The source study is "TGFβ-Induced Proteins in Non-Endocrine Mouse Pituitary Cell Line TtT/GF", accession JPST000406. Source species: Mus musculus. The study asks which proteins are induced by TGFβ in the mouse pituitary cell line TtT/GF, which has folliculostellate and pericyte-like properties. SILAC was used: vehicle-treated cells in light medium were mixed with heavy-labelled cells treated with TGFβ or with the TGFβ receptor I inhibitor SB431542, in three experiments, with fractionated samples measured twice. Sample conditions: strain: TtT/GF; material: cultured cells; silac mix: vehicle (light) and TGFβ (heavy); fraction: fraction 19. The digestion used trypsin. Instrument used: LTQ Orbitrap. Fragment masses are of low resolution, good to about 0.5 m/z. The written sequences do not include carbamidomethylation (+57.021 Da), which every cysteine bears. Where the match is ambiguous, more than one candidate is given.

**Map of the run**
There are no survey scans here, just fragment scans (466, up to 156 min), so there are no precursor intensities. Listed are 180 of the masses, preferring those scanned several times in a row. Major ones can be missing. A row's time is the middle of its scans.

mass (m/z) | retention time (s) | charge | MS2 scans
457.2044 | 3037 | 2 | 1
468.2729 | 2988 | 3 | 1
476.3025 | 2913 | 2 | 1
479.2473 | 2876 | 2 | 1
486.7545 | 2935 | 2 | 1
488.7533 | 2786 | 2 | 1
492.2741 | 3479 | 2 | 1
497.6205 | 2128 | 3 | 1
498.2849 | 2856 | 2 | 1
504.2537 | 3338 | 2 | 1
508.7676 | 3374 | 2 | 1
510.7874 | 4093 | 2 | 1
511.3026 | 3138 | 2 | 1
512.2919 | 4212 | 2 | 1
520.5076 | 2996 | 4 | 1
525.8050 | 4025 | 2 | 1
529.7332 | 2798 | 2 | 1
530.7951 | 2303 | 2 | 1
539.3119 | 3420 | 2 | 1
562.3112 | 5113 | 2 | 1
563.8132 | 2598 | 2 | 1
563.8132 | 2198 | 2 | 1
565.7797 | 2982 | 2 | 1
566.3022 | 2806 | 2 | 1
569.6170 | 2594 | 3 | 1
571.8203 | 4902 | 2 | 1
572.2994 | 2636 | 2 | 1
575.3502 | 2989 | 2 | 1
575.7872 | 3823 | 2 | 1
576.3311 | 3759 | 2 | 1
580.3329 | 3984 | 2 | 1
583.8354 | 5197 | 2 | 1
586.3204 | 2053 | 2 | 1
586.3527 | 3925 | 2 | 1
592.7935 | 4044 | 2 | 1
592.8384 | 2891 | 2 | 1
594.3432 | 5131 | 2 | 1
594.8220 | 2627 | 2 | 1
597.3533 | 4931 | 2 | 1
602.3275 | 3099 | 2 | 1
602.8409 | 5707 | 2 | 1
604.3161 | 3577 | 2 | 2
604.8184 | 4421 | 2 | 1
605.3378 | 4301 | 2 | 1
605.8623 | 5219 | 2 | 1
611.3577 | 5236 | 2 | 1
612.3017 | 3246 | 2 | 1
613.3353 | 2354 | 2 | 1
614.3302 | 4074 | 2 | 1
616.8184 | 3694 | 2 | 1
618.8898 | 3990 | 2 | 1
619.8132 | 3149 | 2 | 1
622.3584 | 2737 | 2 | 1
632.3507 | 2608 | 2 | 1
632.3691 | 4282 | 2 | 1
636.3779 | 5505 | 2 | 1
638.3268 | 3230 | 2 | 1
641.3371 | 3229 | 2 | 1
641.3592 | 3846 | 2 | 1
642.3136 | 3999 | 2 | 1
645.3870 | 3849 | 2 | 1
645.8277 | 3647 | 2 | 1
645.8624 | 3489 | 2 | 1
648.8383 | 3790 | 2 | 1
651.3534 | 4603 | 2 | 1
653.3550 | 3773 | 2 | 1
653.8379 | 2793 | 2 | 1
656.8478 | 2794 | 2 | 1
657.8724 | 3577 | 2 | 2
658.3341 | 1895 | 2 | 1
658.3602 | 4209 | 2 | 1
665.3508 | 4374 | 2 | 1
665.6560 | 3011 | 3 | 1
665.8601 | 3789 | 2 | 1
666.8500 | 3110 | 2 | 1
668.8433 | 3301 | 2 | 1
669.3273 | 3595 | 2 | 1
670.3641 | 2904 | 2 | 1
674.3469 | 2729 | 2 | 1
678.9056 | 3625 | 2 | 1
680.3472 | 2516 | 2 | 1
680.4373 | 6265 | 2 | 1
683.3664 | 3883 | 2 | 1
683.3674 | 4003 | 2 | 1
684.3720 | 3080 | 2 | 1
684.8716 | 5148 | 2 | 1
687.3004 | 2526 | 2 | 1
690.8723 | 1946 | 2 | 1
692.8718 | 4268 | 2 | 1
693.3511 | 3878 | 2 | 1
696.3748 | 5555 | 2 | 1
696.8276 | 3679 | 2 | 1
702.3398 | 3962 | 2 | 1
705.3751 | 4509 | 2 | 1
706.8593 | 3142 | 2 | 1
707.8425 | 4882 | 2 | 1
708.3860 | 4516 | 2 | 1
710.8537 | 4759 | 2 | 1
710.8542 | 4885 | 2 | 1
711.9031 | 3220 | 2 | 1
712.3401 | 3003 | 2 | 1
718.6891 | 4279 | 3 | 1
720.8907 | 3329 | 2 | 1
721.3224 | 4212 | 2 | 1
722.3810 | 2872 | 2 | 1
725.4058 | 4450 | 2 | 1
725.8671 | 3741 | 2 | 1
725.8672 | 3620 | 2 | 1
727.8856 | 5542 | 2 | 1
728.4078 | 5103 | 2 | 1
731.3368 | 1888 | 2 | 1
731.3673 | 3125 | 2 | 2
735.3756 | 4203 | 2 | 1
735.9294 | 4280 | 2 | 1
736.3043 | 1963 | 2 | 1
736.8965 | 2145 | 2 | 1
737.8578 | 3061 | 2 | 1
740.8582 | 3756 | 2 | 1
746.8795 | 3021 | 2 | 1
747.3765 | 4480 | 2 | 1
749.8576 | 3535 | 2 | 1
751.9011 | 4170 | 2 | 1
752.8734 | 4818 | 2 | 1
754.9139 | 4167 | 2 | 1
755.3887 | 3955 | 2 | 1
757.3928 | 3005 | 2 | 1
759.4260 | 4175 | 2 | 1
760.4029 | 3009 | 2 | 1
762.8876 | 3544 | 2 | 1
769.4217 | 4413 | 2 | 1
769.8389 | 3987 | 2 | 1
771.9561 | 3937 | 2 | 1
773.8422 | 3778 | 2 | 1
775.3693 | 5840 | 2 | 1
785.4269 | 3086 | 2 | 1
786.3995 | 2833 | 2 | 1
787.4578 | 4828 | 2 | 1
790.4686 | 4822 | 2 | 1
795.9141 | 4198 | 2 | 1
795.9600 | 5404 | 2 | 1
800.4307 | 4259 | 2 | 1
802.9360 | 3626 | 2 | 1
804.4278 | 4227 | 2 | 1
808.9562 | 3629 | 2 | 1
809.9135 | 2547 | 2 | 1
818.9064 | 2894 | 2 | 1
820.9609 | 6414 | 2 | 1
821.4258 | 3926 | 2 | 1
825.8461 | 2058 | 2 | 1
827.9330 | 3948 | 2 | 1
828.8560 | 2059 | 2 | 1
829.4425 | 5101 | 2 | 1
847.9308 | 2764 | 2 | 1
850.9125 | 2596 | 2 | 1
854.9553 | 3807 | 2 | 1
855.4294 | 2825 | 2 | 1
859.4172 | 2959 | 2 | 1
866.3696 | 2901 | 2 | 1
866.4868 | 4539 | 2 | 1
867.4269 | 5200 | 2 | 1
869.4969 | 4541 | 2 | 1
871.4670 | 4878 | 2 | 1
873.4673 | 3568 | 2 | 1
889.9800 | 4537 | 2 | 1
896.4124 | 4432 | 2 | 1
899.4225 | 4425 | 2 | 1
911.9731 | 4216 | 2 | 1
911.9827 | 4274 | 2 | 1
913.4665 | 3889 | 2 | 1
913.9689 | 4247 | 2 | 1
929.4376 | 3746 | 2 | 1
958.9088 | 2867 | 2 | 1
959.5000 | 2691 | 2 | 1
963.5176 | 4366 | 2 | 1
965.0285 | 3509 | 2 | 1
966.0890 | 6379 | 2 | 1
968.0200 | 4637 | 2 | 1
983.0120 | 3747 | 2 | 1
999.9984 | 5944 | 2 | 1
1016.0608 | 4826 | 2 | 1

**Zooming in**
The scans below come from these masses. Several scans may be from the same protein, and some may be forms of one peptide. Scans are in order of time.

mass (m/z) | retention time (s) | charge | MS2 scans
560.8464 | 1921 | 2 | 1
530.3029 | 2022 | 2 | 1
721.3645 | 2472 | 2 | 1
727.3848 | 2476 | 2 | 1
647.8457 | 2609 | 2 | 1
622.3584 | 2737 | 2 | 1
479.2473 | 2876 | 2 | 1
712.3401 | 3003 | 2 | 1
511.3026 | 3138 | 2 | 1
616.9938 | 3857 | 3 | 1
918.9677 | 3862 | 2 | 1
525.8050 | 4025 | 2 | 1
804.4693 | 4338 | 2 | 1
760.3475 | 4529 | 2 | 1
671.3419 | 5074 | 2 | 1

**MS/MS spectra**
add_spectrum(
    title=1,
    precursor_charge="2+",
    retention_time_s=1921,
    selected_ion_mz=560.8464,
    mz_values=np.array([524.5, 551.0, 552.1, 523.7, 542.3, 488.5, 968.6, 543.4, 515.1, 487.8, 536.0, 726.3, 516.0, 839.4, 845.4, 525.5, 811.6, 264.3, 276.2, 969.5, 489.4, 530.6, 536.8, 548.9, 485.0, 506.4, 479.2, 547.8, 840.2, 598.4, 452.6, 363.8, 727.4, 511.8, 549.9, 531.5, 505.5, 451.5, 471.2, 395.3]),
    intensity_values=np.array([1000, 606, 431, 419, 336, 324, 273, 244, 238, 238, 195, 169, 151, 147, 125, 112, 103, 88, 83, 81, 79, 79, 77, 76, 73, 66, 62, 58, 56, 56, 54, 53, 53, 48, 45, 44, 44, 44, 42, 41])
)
Shortlist:
- R(+6)LPPQQIEK(+6) | almost certain
Source protein: F-actin-capping protein subunit beta (Capzb, P47757)
Peaks accounted for: 276.2 b2, 395.3 y3, 598.4 b5, 726.3 b6, 727.4 b6 isotope, 839.4 b7, 845.4 y7, 968.6 b8, 969.5 b8 isotope

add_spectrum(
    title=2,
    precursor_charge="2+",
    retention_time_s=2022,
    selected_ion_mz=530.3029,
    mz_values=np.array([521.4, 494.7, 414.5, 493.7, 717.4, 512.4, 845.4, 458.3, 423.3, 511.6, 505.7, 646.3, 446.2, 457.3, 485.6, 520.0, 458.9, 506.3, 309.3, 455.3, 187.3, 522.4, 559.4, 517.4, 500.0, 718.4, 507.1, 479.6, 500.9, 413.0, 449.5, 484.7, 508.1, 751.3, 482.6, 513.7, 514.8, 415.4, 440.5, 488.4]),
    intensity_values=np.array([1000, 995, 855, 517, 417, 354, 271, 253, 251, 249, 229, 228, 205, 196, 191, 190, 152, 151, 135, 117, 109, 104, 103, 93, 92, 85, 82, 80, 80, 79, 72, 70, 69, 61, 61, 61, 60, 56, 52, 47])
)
Shortlist:
- TLQASLHQR(+6) | almost certain
Source protein: Early endosome antigen 1 (Eea1, Q8BL66)
Peaks accounted for: 187.3 a2, 309.3 y2, 414.5 b4 or y7-H2O++, 423.3 y7++, 440.5 b8++, 446.2 y3, 521.4 precursor-H2O++, 559.4 y4, 646.3 y5, 717.4 y6, 718.4 y6 isotope, 751.3 b7, 845.4 y7

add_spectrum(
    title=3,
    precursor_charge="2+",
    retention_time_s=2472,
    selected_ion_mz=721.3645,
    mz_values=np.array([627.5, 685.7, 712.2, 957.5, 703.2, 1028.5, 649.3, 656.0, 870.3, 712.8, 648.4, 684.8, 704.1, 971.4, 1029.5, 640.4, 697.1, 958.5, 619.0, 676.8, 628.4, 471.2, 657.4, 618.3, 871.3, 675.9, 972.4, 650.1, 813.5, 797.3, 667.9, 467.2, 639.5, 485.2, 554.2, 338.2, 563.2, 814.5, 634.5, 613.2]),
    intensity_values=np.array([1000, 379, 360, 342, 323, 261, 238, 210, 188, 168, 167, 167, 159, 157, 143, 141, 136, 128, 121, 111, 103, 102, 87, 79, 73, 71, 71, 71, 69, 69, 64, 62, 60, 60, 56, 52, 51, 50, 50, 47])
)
Shortlist:
- MGPGAASGGERPNLK | almost certain
Source protein: Ras-related protein Rab-1B (Rab1b, Q9D1G1)
Peaks accounted for: 467.2 b6-H2O, 471.2 y4, 485.2 b6, 554.2 b7-H2O, 618.3 y13-H2O++, 627.5 y5 or y13++, 648.4 b14++, 656.0 y14++, 712.2 precursor-H2O++, 797.3 b10-H2O, 813.5 y7, 870.3 y8, 871.3 y8 isotope, 957.5 y9, 958.5 y9 isotope, 971.4 b11, 972.4 b11 isotope, 1028.5 y10, 1029.5 y10 isotope

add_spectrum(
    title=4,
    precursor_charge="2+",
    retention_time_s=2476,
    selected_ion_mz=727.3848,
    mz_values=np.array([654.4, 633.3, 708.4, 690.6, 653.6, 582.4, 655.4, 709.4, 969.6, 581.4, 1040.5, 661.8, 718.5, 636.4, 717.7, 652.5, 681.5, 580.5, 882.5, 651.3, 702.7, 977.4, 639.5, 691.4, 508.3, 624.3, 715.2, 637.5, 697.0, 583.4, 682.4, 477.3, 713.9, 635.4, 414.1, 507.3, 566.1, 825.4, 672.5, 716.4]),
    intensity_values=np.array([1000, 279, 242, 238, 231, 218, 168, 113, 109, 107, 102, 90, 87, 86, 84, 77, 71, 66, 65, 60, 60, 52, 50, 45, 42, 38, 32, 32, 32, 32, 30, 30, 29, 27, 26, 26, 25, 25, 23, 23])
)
Compared with scan 3, the neutral mass is about 12.04 Da heavier. Shifted by that mass, divided by the ion's charge: that scan's y7 to 825.4, y8 to 882.5, y9 to 969.6, y10 to 1040.5, y14++ to 661.8.
Shortlist:
- MGPGAASGGER(+6)PNLK(+6) | almost certain
Source protein: Ras-related protein Rab-1B (Rab1b, Q9D1G1)
Peaks accounted for: 414.1 b5, 477.3 y4, 633.3 y13++, 639.5 y5, 661.8 y14++, 718.5 precursor-H2O++, 825.4 y7, 882.5 y8, 969.6 y9, 977.4 b11, 1040.5 y10

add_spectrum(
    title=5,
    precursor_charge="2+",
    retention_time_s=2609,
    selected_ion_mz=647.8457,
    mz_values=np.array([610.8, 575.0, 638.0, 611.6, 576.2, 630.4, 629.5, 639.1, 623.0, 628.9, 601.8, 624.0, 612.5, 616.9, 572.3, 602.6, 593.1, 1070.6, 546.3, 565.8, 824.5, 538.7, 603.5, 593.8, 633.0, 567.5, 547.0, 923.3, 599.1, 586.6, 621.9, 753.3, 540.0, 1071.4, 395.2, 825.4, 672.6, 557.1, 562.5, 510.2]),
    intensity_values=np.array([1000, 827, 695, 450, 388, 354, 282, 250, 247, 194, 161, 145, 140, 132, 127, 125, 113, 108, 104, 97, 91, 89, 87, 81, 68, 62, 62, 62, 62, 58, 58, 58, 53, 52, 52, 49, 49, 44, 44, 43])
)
Shortlist:
- SHFVAASLSNQK(+6) | more likely than not
Source protein: ATP-dependent RNA helicase DDX42 (Ddx42, Q810A7), if the peptide is right
Peaks accounted for: 395.2 y3, 753.3 y7, 824.5 y8, 825.4 y8 isotope, 1070.6 y10

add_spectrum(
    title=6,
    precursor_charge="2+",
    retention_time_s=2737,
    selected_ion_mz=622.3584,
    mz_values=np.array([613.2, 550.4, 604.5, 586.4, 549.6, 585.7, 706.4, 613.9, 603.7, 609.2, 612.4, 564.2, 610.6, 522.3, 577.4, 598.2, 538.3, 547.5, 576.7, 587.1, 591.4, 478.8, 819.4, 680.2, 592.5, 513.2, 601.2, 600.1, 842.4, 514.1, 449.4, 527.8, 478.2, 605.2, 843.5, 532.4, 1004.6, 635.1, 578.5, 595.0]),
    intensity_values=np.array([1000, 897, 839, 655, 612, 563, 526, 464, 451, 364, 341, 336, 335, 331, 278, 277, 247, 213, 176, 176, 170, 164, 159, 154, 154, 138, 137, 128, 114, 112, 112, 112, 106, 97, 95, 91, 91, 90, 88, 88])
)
Shortlist:
- SLSHLAAPVQSK(+6) | almost certain
Source protein: Golgin subfamily A member 2 (Golga2, Q921M4)
Peaks accounted for: 478.8 y9++, 522.3 y10++, 538.3 b5, 564.2 y5, 609.2 b6, 613.2 precursor-H2O++, 680.2 b7, 706.4 y7, 819.4 y8, 1004.6 b10

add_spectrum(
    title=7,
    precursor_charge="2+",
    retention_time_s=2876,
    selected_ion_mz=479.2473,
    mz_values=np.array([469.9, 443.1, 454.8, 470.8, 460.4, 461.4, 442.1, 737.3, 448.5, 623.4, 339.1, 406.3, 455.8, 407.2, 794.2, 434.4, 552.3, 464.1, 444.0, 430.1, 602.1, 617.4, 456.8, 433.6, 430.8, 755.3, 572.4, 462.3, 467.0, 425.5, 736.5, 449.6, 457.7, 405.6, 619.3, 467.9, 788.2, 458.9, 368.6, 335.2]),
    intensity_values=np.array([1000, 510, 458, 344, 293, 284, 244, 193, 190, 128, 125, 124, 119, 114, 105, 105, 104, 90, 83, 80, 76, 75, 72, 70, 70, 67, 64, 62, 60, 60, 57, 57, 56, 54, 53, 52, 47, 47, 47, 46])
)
Shortlist:
- YGNANVWK(+6) | almost certain
Source protein: Serine/threonine-protein phosphatase 2A catalytic subunit alpha isoform (Ppp2ca, P63330) (or a close relative)
Peaks accounted for: 335.2 b3, 339.1 y2, 406.3 b4, 469.9 precursor-H2O++, 552.3 y4, 602.1 b6-NH3, 619.3 b6, 623.4 y5, 737.3 y6, 788.2 b7-NH3, 794.2 y7

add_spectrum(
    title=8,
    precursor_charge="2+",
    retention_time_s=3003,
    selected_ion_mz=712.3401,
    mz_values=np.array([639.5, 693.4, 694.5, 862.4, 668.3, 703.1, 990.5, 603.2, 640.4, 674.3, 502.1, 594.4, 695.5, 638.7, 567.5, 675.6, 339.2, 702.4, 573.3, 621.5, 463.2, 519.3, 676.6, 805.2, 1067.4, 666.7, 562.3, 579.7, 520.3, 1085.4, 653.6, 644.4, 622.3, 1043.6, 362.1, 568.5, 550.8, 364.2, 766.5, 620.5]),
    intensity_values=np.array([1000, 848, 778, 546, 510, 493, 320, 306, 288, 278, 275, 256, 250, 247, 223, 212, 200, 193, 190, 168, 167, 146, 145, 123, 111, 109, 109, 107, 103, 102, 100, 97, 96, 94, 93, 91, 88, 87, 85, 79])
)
Shortlist:
- FASQQGMTAYGTR(+6) | almost certain
Source protein: Calponin-1 (Cnn1, Q08091)
Peaks accounted for: 339.2 y3, 502.1 y4, 562.3 b5, 573.3 y5, 603.2 y11++, 638.7 y12++, 674.3 y6, 703.1 precursor-H2O++, 805.2 y7, 862.4 y8, 990.5 y9, 1067.4 b10-H2O, 1085.4 b10

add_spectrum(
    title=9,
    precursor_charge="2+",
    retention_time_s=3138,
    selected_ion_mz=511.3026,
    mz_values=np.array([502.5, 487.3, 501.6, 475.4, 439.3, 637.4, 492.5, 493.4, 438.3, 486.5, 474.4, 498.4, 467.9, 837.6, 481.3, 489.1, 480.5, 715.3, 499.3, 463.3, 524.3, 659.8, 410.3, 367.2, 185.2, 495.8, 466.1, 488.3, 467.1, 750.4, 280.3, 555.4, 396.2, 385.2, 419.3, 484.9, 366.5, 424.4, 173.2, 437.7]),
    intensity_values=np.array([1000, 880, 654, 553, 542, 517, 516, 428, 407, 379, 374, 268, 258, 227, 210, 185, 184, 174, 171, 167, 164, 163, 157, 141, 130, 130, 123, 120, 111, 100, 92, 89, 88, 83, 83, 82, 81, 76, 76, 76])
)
Shortlist:
- SPSLLQSGVK(+6) | almost certain
Source protein: Myb-binding protein 1A (Mybbp1a, Q7TPV4)
Peaks accounted for: 185.2 b2, 367.2 b4-H2O, 385.2 b4, 396.2 y4, 419.3 y8++, 467.9 y9++, 480.5 b5-H2O, 498.4 b5, 502.5 precursor-H2O++, 524.3 y5, 637.4 y6, 750.4 y7, 837.6 y8

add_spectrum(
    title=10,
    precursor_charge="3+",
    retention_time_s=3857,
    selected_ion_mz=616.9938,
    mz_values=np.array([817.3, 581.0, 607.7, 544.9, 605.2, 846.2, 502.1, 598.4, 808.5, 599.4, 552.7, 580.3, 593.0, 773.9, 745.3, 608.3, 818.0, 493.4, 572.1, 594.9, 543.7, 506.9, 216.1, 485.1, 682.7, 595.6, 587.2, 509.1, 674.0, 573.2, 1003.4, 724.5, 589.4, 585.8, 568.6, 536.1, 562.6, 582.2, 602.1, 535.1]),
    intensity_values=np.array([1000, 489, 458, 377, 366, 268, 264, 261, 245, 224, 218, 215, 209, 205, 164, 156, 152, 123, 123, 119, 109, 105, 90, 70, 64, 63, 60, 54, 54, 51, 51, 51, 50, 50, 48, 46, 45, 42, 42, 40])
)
Shortlist:
- SQSVR(+6)PGADVTFICTAK(+6) | almost certain
Source protein: Basement membrane-specific heparan sulfate proteoglycan core protein (Hspg2, Q05793)
Peaks accounted for: 216.1 b2, 485.1 y4, 493.4 b10-H2O++, 502.1 b10++, 543.7 b11-H2O++, 552.7 b11++, 580.3 y5-H2O, 585.8 y11-H2O++, 594.9 y11++, 598.4 y5, 674.0 b13-H2O++, 682.7 b13++, 724.5 y13++, 745.3 y6, 773.9 y14++, 808.5 y15-H2O++, 817.3 y15++, 846.2 y7, 1003.4 b10

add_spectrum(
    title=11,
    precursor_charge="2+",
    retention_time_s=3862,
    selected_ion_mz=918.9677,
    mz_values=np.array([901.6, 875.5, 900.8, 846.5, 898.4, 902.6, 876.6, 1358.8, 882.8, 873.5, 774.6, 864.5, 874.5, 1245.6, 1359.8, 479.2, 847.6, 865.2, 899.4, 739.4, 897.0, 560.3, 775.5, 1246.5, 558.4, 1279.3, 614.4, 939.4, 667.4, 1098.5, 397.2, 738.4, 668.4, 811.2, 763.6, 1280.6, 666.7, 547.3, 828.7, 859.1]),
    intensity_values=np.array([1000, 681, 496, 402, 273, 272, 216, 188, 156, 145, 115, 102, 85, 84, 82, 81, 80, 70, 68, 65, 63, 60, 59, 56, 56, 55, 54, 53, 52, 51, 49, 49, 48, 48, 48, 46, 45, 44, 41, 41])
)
Shortlist:
- SQSVRPGADVTFICTAK | highly likely
Source protein: Basement membrane-specific heparan sulfate proteoglycan core protein (Hspg2, Q05793)
Peaks accounted for: 479.2 y4, 558.4 b5, 739.4 y6, 875.5 y16++, 898.4 b9, 899.4 b9 isotope, 939.4 y8, 1098.5 b11, 1245.6 b12, 1246.5 b12 isotope, 1358.8 b13, 1359.8 b13 isotope

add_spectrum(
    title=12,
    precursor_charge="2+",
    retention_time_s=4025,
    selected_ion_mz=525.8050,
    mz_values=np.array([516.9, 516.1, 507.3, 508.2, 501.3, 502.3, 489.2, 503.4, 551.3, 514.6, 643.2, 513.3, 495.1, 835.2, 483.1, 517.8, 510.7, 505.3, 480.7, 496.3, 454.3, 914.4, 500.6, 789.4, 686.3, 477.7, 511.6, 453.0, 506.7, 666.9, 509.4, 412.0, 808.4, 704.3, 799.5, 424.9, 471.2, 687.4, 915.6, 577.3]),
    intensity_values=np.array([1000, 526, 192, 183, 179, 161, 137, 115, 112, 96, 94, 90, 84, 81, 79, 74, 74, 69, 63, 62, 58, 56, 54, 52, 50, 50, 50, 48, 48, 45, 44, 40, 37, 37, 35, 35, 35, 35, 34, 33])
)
Shortlist: unknown

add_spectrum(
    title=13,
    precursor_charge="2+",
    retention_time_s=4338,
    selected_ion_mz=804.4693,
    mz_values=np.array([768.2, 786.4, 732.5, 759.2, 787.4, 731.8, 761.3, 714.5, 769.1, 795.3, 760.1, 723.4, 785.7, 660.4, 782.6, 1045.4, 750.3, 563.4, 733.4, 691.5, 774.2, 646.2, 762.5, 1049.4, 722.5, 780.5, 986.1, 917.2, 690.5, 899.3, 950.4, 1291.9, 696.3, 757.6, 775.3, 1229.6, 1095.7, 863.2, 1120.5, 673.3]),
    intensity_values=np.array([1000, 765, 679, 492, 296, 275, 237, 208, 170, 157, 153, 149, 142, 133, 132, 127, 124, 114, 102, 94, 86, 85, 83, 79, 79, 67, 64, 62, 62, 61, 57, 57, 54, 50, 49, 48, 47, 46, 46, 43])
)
Shortlist:
- TLTTAAVSTAQPILSK(+6) | highly likely
Source protein: Perilipin-3 (Plin3, Q9DBG5)
Peaks accounted for: 563.4 y5, 691.5 y6, 795.3 precursor-H2O++, 899.3 b10-H2O, 950.4 y9, 1045.4 b11, 1049.4 y10, 1120.5 y11

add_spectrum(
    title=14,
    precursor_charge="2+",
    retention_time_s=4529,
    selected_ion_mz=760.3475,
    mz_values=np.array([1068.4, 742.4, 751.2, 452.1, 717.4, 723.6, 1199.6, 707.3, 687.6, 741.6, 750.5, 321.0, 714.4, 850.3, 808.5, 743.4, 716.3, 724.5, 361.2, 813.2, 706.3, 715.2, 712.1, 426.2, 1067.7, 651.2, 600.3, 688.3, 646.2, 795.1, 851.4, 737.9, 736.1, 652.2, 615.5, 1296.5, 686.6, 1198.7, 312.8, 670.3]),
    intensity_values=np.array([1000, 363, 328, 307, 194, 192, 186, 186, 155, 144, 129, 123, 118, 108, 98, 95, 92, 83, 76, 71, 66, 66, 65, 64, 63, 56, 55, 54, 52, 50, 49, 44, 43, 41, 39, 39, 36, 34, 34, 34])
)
Shortlist:
- CCMPYTPICIAK(+6) | highly likely
Source protein: Xaa-Pro aminopeptidase 1 (Xpnpep1, Q6P1B1)
Peaks accounted for: 321.0 b2, 452.1 b3, 600.3 y10++, 707.3 y6, 712.1 b5, 751.2 precursor-H2O++, 795.1 b6-H2O, 808.5 y7, 813.2 b6, 1068.4 y9, 1199.6 y10, 1296.5 b10

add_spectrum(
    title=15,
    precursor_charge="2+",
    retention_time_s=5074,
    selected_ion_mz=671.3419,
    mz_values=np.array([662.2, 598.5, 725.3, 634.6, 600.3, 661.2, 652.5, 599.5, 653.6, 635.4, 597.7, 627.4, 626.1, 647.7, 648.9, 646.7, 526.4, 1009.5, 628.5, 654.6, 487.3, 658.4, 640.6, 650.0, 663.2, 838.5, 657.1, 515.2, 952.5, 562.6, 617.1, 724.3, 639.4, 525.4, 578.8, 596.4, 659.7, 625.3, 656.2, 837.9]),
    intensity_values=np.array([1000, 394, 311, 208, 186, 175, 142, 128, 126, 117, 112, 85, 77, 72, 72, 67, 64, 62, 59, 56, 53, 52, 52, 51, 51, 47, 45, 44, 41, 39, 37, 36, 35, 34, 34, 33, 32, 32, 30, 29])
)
Shortlist:
- QGFGNLPICMAK(+6) | almost certain
Source protein: C-1-tetrahydrofolate synthase, cytoplasmic (Mthfd1, Q922D8) (or a close relative)
Peaks accounted for: 487.3 b5-NH3, 515.2 y4, 600.3 b6-NH3, 662.2 precursor-H2O++, 725.3 y6, 838.5 y7, 952.5 y8, 1009.5 y9

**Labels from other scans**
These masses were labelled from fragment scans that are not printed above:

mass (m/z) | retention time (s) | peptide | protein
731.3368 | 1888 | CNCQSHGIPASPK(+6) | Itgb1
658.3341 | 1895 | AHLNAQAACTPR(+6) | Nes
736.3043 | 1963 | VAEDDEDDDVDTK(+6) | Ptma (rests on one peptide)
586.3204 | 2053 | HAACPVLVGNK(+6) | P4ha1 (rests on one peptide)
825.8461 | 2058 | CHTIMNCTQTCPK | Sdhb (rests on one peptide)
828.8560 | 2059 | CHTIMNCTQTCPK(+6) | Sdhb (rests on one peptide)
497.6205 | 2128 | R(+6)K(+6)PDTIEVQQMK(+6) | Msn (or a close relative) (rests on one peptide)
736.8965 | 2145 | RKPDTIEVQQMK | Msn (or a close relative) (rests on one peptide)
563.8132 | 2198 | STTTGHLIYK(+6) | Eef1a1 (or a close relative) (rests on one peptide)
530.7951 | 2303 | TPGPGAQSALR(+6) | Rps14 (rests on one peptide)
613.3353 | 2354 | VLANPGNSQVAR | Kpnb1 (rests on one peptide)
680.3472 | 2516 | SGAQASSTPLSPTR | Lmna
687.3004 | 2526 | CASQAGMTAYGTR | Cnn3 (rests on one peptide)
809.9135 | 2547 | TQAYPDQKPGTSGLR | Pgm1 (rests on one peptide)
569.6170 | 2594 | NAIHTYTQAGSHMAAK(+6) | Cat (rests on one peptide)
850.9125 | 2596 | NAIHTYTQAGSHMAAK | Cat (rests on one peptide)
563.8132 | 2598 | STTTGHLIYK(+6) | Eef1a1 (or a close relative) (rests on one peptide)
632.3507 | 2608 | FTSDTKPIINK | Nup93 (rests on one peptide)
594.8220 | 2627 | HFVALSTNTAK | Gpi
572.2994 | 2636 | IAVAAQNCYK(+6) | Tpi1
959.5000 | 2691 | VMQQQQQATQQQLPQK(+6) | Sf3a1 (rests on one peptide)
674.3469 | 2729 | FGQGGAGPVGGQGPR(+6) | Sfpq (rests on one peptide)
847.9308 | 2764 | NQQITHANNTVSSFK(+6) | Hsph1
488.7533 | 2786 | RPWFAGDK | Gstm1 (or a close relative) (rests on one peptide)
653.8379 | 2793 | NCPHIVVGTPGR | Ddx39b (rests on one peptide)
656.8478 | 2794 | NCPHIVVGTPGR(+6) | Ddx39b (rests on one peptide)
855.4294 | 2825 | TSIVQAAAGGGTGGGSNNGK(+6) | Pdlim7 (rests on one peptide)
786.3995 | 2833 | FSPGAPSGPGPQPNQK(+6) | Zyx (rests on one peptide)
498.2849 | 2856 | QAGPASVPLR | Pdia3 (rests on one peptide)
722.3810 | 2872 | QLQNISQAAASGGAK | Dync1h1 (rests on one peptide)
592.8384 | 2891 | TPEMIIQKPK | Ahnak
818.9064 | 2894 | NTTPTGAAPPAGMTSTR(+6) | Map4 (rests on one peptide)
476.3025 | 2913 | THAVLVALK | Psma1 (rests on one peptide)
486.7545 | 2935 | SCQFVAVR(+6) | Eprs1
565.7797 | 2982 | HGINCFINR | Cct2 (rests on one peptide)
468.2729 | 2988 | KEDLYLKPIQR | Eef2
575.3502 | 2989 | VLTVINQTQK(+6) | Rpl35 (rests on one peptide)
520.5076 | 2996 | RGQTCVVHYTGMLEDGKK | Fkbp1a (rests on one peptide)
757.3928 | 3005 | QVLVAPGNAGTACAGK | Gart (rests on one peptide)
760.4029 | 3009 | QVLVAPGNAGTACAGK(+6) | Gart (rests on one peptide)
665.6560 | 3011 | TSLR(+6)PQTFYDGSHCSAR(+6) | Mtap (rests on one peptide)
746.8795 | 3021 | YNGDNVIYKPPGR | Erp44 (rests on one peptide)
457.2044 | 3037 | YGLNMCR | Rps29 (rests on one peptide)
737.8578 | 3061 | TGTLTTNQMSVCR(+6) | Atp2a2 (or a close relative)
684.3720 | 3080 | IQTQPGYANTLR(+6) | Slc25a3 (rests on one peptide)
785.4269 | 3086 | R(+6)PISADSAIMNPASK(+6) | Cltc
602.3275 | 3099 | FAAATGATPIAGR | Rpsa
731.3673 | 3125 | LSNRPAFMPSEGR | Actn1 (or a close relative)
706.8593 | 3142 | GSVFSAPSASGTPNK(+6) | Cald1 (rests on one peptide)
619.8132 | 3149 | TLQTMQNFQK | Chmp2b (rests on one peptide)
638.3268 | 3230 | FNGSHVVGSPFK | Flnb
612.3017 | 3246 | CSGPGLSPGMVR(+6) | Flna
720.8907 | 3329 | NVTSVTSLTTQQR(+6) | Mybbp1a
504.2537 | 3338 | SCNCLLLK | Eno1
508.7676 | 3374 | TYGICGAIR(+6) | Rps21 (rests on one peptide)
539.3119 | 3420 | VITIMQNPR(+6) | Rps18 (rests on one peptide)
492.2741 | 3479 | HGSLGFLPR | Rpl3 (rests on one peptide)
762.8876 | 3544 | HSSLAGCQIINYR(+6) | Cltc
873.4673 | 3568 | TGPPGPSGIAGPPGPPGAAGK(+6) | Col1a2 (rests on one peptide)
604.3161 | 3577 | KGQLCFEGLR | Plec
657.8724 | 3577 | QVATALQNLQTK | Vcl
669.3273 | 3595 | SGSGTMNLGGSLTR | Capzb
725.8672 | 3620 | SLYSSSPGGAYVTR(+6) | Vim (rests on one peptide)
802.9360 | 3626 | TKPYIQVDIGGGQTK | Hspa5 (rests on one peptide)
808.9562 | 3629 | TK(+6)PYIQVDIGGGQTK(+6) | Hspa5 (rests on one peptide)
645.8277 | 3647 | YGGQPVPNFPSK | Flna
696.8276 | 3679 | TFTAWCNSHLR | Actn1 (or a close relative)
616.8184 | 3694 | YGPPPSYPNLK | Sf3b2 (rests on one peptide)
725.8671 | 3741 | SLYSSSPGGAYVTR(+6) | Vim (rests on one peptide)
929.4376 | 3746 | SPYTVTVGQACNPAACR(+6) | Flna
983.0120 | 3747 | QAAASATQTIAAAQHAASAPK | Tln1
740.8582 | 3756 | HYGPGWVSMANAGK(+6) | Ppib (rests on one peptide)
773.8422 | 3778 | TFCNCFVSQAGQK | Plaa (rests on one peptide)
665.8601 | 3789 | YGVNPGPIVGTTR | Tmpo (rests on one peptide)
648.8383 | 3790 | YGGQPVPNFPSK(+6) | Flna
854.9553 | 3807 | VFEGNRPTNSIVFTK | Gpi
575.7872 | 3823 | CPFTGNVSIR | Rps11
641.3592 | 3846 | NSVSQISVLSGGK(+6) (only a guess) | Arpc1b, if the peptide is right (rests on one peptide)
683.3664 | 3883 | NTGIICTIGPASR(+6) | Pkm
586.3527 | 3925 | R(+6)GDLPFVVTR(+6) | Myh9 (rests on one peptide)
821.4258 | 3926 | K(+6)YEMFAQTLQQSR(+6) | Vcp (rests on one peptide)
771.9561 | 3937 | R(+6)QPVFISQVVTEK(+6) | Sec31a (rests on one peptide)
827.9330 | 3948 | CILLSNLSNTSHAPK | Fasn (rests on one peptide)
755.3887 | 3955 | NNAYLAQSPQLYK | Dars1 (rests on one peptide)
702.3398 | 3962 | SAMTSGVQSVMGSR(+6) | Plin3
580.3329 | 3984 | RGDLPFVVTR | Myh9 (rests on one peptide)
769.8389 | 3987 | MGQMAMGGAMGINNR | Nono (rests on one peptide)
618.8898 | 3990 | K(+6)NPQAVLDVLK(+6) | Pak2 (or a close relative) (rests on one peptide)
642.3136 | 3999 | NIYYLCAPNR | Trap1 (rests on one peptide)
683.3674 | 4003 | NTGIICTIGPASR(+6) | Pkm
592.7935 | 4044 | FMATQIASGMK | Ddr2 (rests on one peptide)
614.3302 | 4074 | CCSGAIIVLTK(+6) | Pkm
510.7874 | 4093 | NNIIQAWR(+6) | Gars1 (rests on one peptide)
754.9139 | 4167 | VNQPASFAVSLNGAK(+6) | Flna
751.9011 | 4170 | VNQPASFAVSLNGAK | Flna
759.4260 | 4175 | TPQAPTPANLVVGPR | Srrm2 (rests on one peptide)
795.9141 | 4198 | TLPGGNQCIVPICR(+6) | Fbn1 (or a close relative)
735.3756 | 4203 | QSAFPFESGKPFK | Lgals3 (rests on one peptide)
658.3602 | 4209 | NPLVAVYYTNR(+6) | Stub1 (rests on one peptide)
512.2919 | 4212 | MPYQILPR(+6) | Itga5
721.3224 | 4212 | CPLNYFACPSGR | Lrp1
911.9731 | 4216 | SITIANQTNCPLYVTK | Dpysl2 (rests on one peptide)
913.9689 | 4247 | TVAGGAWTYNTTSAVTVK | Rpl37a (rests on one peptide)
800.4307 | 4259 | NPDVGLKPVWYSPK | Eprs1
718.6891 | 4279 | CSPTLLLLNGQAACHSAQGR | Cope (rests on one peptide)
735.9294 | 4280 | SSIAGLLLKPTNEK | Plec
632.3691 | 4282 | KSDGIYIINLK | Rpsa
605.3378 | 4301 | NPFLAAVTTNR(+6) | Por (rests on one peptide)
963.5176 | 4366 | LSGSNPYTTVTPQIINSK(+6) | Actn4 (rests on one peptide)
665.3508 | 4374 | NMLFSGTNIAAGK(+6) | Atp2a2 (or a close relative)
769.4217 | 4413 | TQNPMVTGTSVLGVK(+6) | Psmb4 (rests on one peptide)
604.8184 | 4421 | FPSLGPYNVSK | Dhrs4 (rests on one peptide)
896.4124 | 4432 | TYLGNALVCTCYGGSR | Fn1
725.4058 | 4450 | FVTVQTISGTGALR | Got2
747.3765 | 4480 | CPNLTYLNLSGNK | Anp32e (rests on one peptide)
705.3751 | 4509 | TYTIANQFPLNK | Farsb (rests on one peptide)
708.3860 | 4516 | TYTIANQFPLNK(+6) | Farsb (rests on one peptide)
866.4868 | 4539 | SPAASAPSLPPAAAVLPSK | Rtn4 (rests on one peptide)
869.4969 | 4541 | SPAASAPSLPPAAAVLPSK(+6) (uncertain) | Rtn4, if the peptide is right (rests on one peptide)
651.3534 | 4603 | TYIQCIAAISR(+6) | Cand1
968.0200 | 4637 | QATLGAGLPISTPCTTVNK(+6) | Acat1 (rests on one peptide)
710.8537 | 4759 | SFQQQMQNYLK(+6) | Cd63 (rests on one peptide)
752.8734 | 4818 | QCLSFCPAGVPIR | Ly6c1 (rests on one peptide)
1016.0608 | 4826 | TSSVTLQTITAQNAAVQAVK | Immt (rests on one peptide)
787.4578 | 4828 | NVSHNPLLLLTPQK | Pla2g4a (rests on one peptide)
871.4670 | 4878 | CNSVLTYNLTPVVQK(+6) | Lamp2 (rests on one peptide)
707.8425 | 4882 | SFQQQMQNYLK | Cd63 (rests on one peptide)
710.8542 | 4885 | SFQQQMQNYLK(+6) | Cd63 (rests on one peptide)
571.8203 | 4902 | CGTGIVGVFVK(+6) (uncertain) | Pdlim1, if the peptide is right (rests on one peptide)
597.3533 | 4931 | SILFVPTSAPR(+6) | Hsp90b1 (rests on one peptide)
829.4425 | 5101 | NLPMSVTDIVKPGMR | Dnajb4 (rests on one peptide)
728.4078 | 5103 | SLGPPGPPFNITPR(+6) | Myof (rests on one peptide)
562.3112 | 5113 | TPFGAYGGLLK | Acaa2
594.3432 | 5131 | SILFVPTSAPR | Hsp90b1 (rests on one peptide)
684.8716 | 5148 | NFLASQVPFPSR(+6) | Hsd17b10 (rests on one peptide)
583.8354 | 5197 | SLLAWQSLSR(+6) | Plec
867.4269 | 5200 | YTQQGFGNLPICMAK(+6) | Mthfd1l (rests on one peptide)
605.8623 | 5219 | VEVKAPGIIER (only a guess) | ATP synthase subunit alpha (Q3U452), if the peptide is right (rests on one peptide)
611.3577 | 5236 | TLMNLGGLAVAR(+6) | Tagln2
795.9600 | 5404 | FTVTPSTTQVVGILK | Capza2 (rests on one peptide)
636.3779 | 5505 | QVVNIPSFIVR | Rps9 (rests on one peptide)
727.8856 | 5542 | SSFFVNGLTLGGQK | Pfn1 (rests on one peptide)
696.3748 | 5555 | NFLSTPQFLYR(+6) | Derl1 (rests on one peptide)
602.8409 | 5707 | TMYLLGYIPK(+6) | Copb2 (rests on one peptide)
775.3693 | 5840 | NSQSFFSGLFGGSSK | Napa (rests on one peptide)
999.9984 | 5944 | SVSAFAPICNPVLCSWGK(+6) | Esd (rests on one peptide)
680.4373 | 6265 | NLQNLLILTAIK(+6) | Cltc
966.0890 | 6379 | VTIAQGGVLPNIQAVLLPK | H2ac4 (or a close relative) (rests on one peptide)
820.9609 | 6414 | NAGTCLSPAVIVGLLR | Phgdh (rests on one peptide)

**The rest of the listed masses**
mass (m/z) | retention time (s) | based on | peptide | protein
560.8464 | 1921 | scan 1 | R(+6)LPPQQIEK(+6) | Capzb
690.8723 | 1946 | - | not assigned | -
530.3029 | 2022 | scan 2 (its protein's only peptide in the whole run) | TLQASLHQR(+6) | Eea1 (rests on one peptide)
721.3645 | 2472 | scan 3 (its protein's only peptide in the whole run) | MGPGAASGGERPNLK | Rab1b (rests on one peptide)
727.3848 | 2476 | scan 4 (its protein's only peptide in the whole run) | MGPGAASGGER(+6)PNLK(+6) | Rab1b (rests on one peptide)
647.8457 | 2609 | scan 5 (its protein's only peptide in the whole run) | SHFVAASLSNQK(+6) (uncertain) | Ddx42, if the peptide is right (rests on one peptide)
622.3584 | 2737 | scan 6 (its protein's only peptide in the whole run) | SLSHLAAPVQSK(+6) | Golga2 (rests on one peptide)
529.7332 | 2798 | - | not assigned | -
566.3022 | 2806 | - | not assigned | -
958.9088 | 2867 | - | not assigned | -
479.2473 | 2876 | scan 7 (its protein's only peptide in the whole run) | YGNANVWK(+6) | Ppp2ca (or a close relative) (rests on one peptide)
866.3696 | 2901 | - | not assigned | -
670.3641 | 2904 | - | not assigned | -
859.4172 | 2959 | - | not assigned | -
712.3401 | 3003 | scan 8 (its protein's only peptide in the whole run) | FASQQGMTAYGTR(+6) | Cnn1 (rests on one peptide)
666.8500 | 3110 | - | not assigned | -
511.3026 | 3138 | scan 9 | SPSLLQSGVK(+6) | Mybbp1a
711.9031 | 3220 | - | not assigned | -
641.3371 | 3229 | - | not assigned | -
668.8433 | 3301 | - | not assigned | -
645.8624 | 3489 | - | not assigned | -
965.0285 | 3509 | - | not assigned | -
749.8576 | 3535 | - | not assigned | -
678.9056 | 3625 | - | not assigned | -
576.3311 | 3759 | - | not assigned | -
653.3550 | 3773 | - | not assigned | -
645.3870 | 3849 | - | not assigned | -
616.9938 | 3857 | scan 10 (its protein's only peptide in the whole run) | SQSVR(+6)PGADVTFICTAK(+6) | Hspg2 (rests on one peptide)
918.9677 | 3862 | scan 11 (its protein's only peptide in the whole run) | SQSVRPGADVTFICTAK | Hspg2 (rests on one peptide)
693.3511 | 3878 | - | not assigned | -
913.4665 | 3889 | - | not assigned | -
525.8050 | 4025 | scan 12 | not assigned | -
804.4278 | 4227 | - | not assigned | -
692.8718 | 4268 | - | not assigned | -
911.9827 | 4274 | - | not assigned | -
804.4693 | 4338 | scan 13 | TLTTAAVSTAQPILSK(+6) | Plin3
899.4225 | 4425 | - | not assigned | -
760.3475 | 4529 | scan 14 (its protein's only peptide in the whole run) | CCMPYTPICIAK(+6) | Xpnpep1 (rests on one peptide)
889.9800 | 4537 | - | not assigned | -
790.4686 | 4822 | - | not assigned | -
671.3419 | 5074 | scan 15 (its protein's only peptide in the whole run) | QGFGNLPICMAK(+6) | Mthfd1 (or a close relative) (rests on one peptide)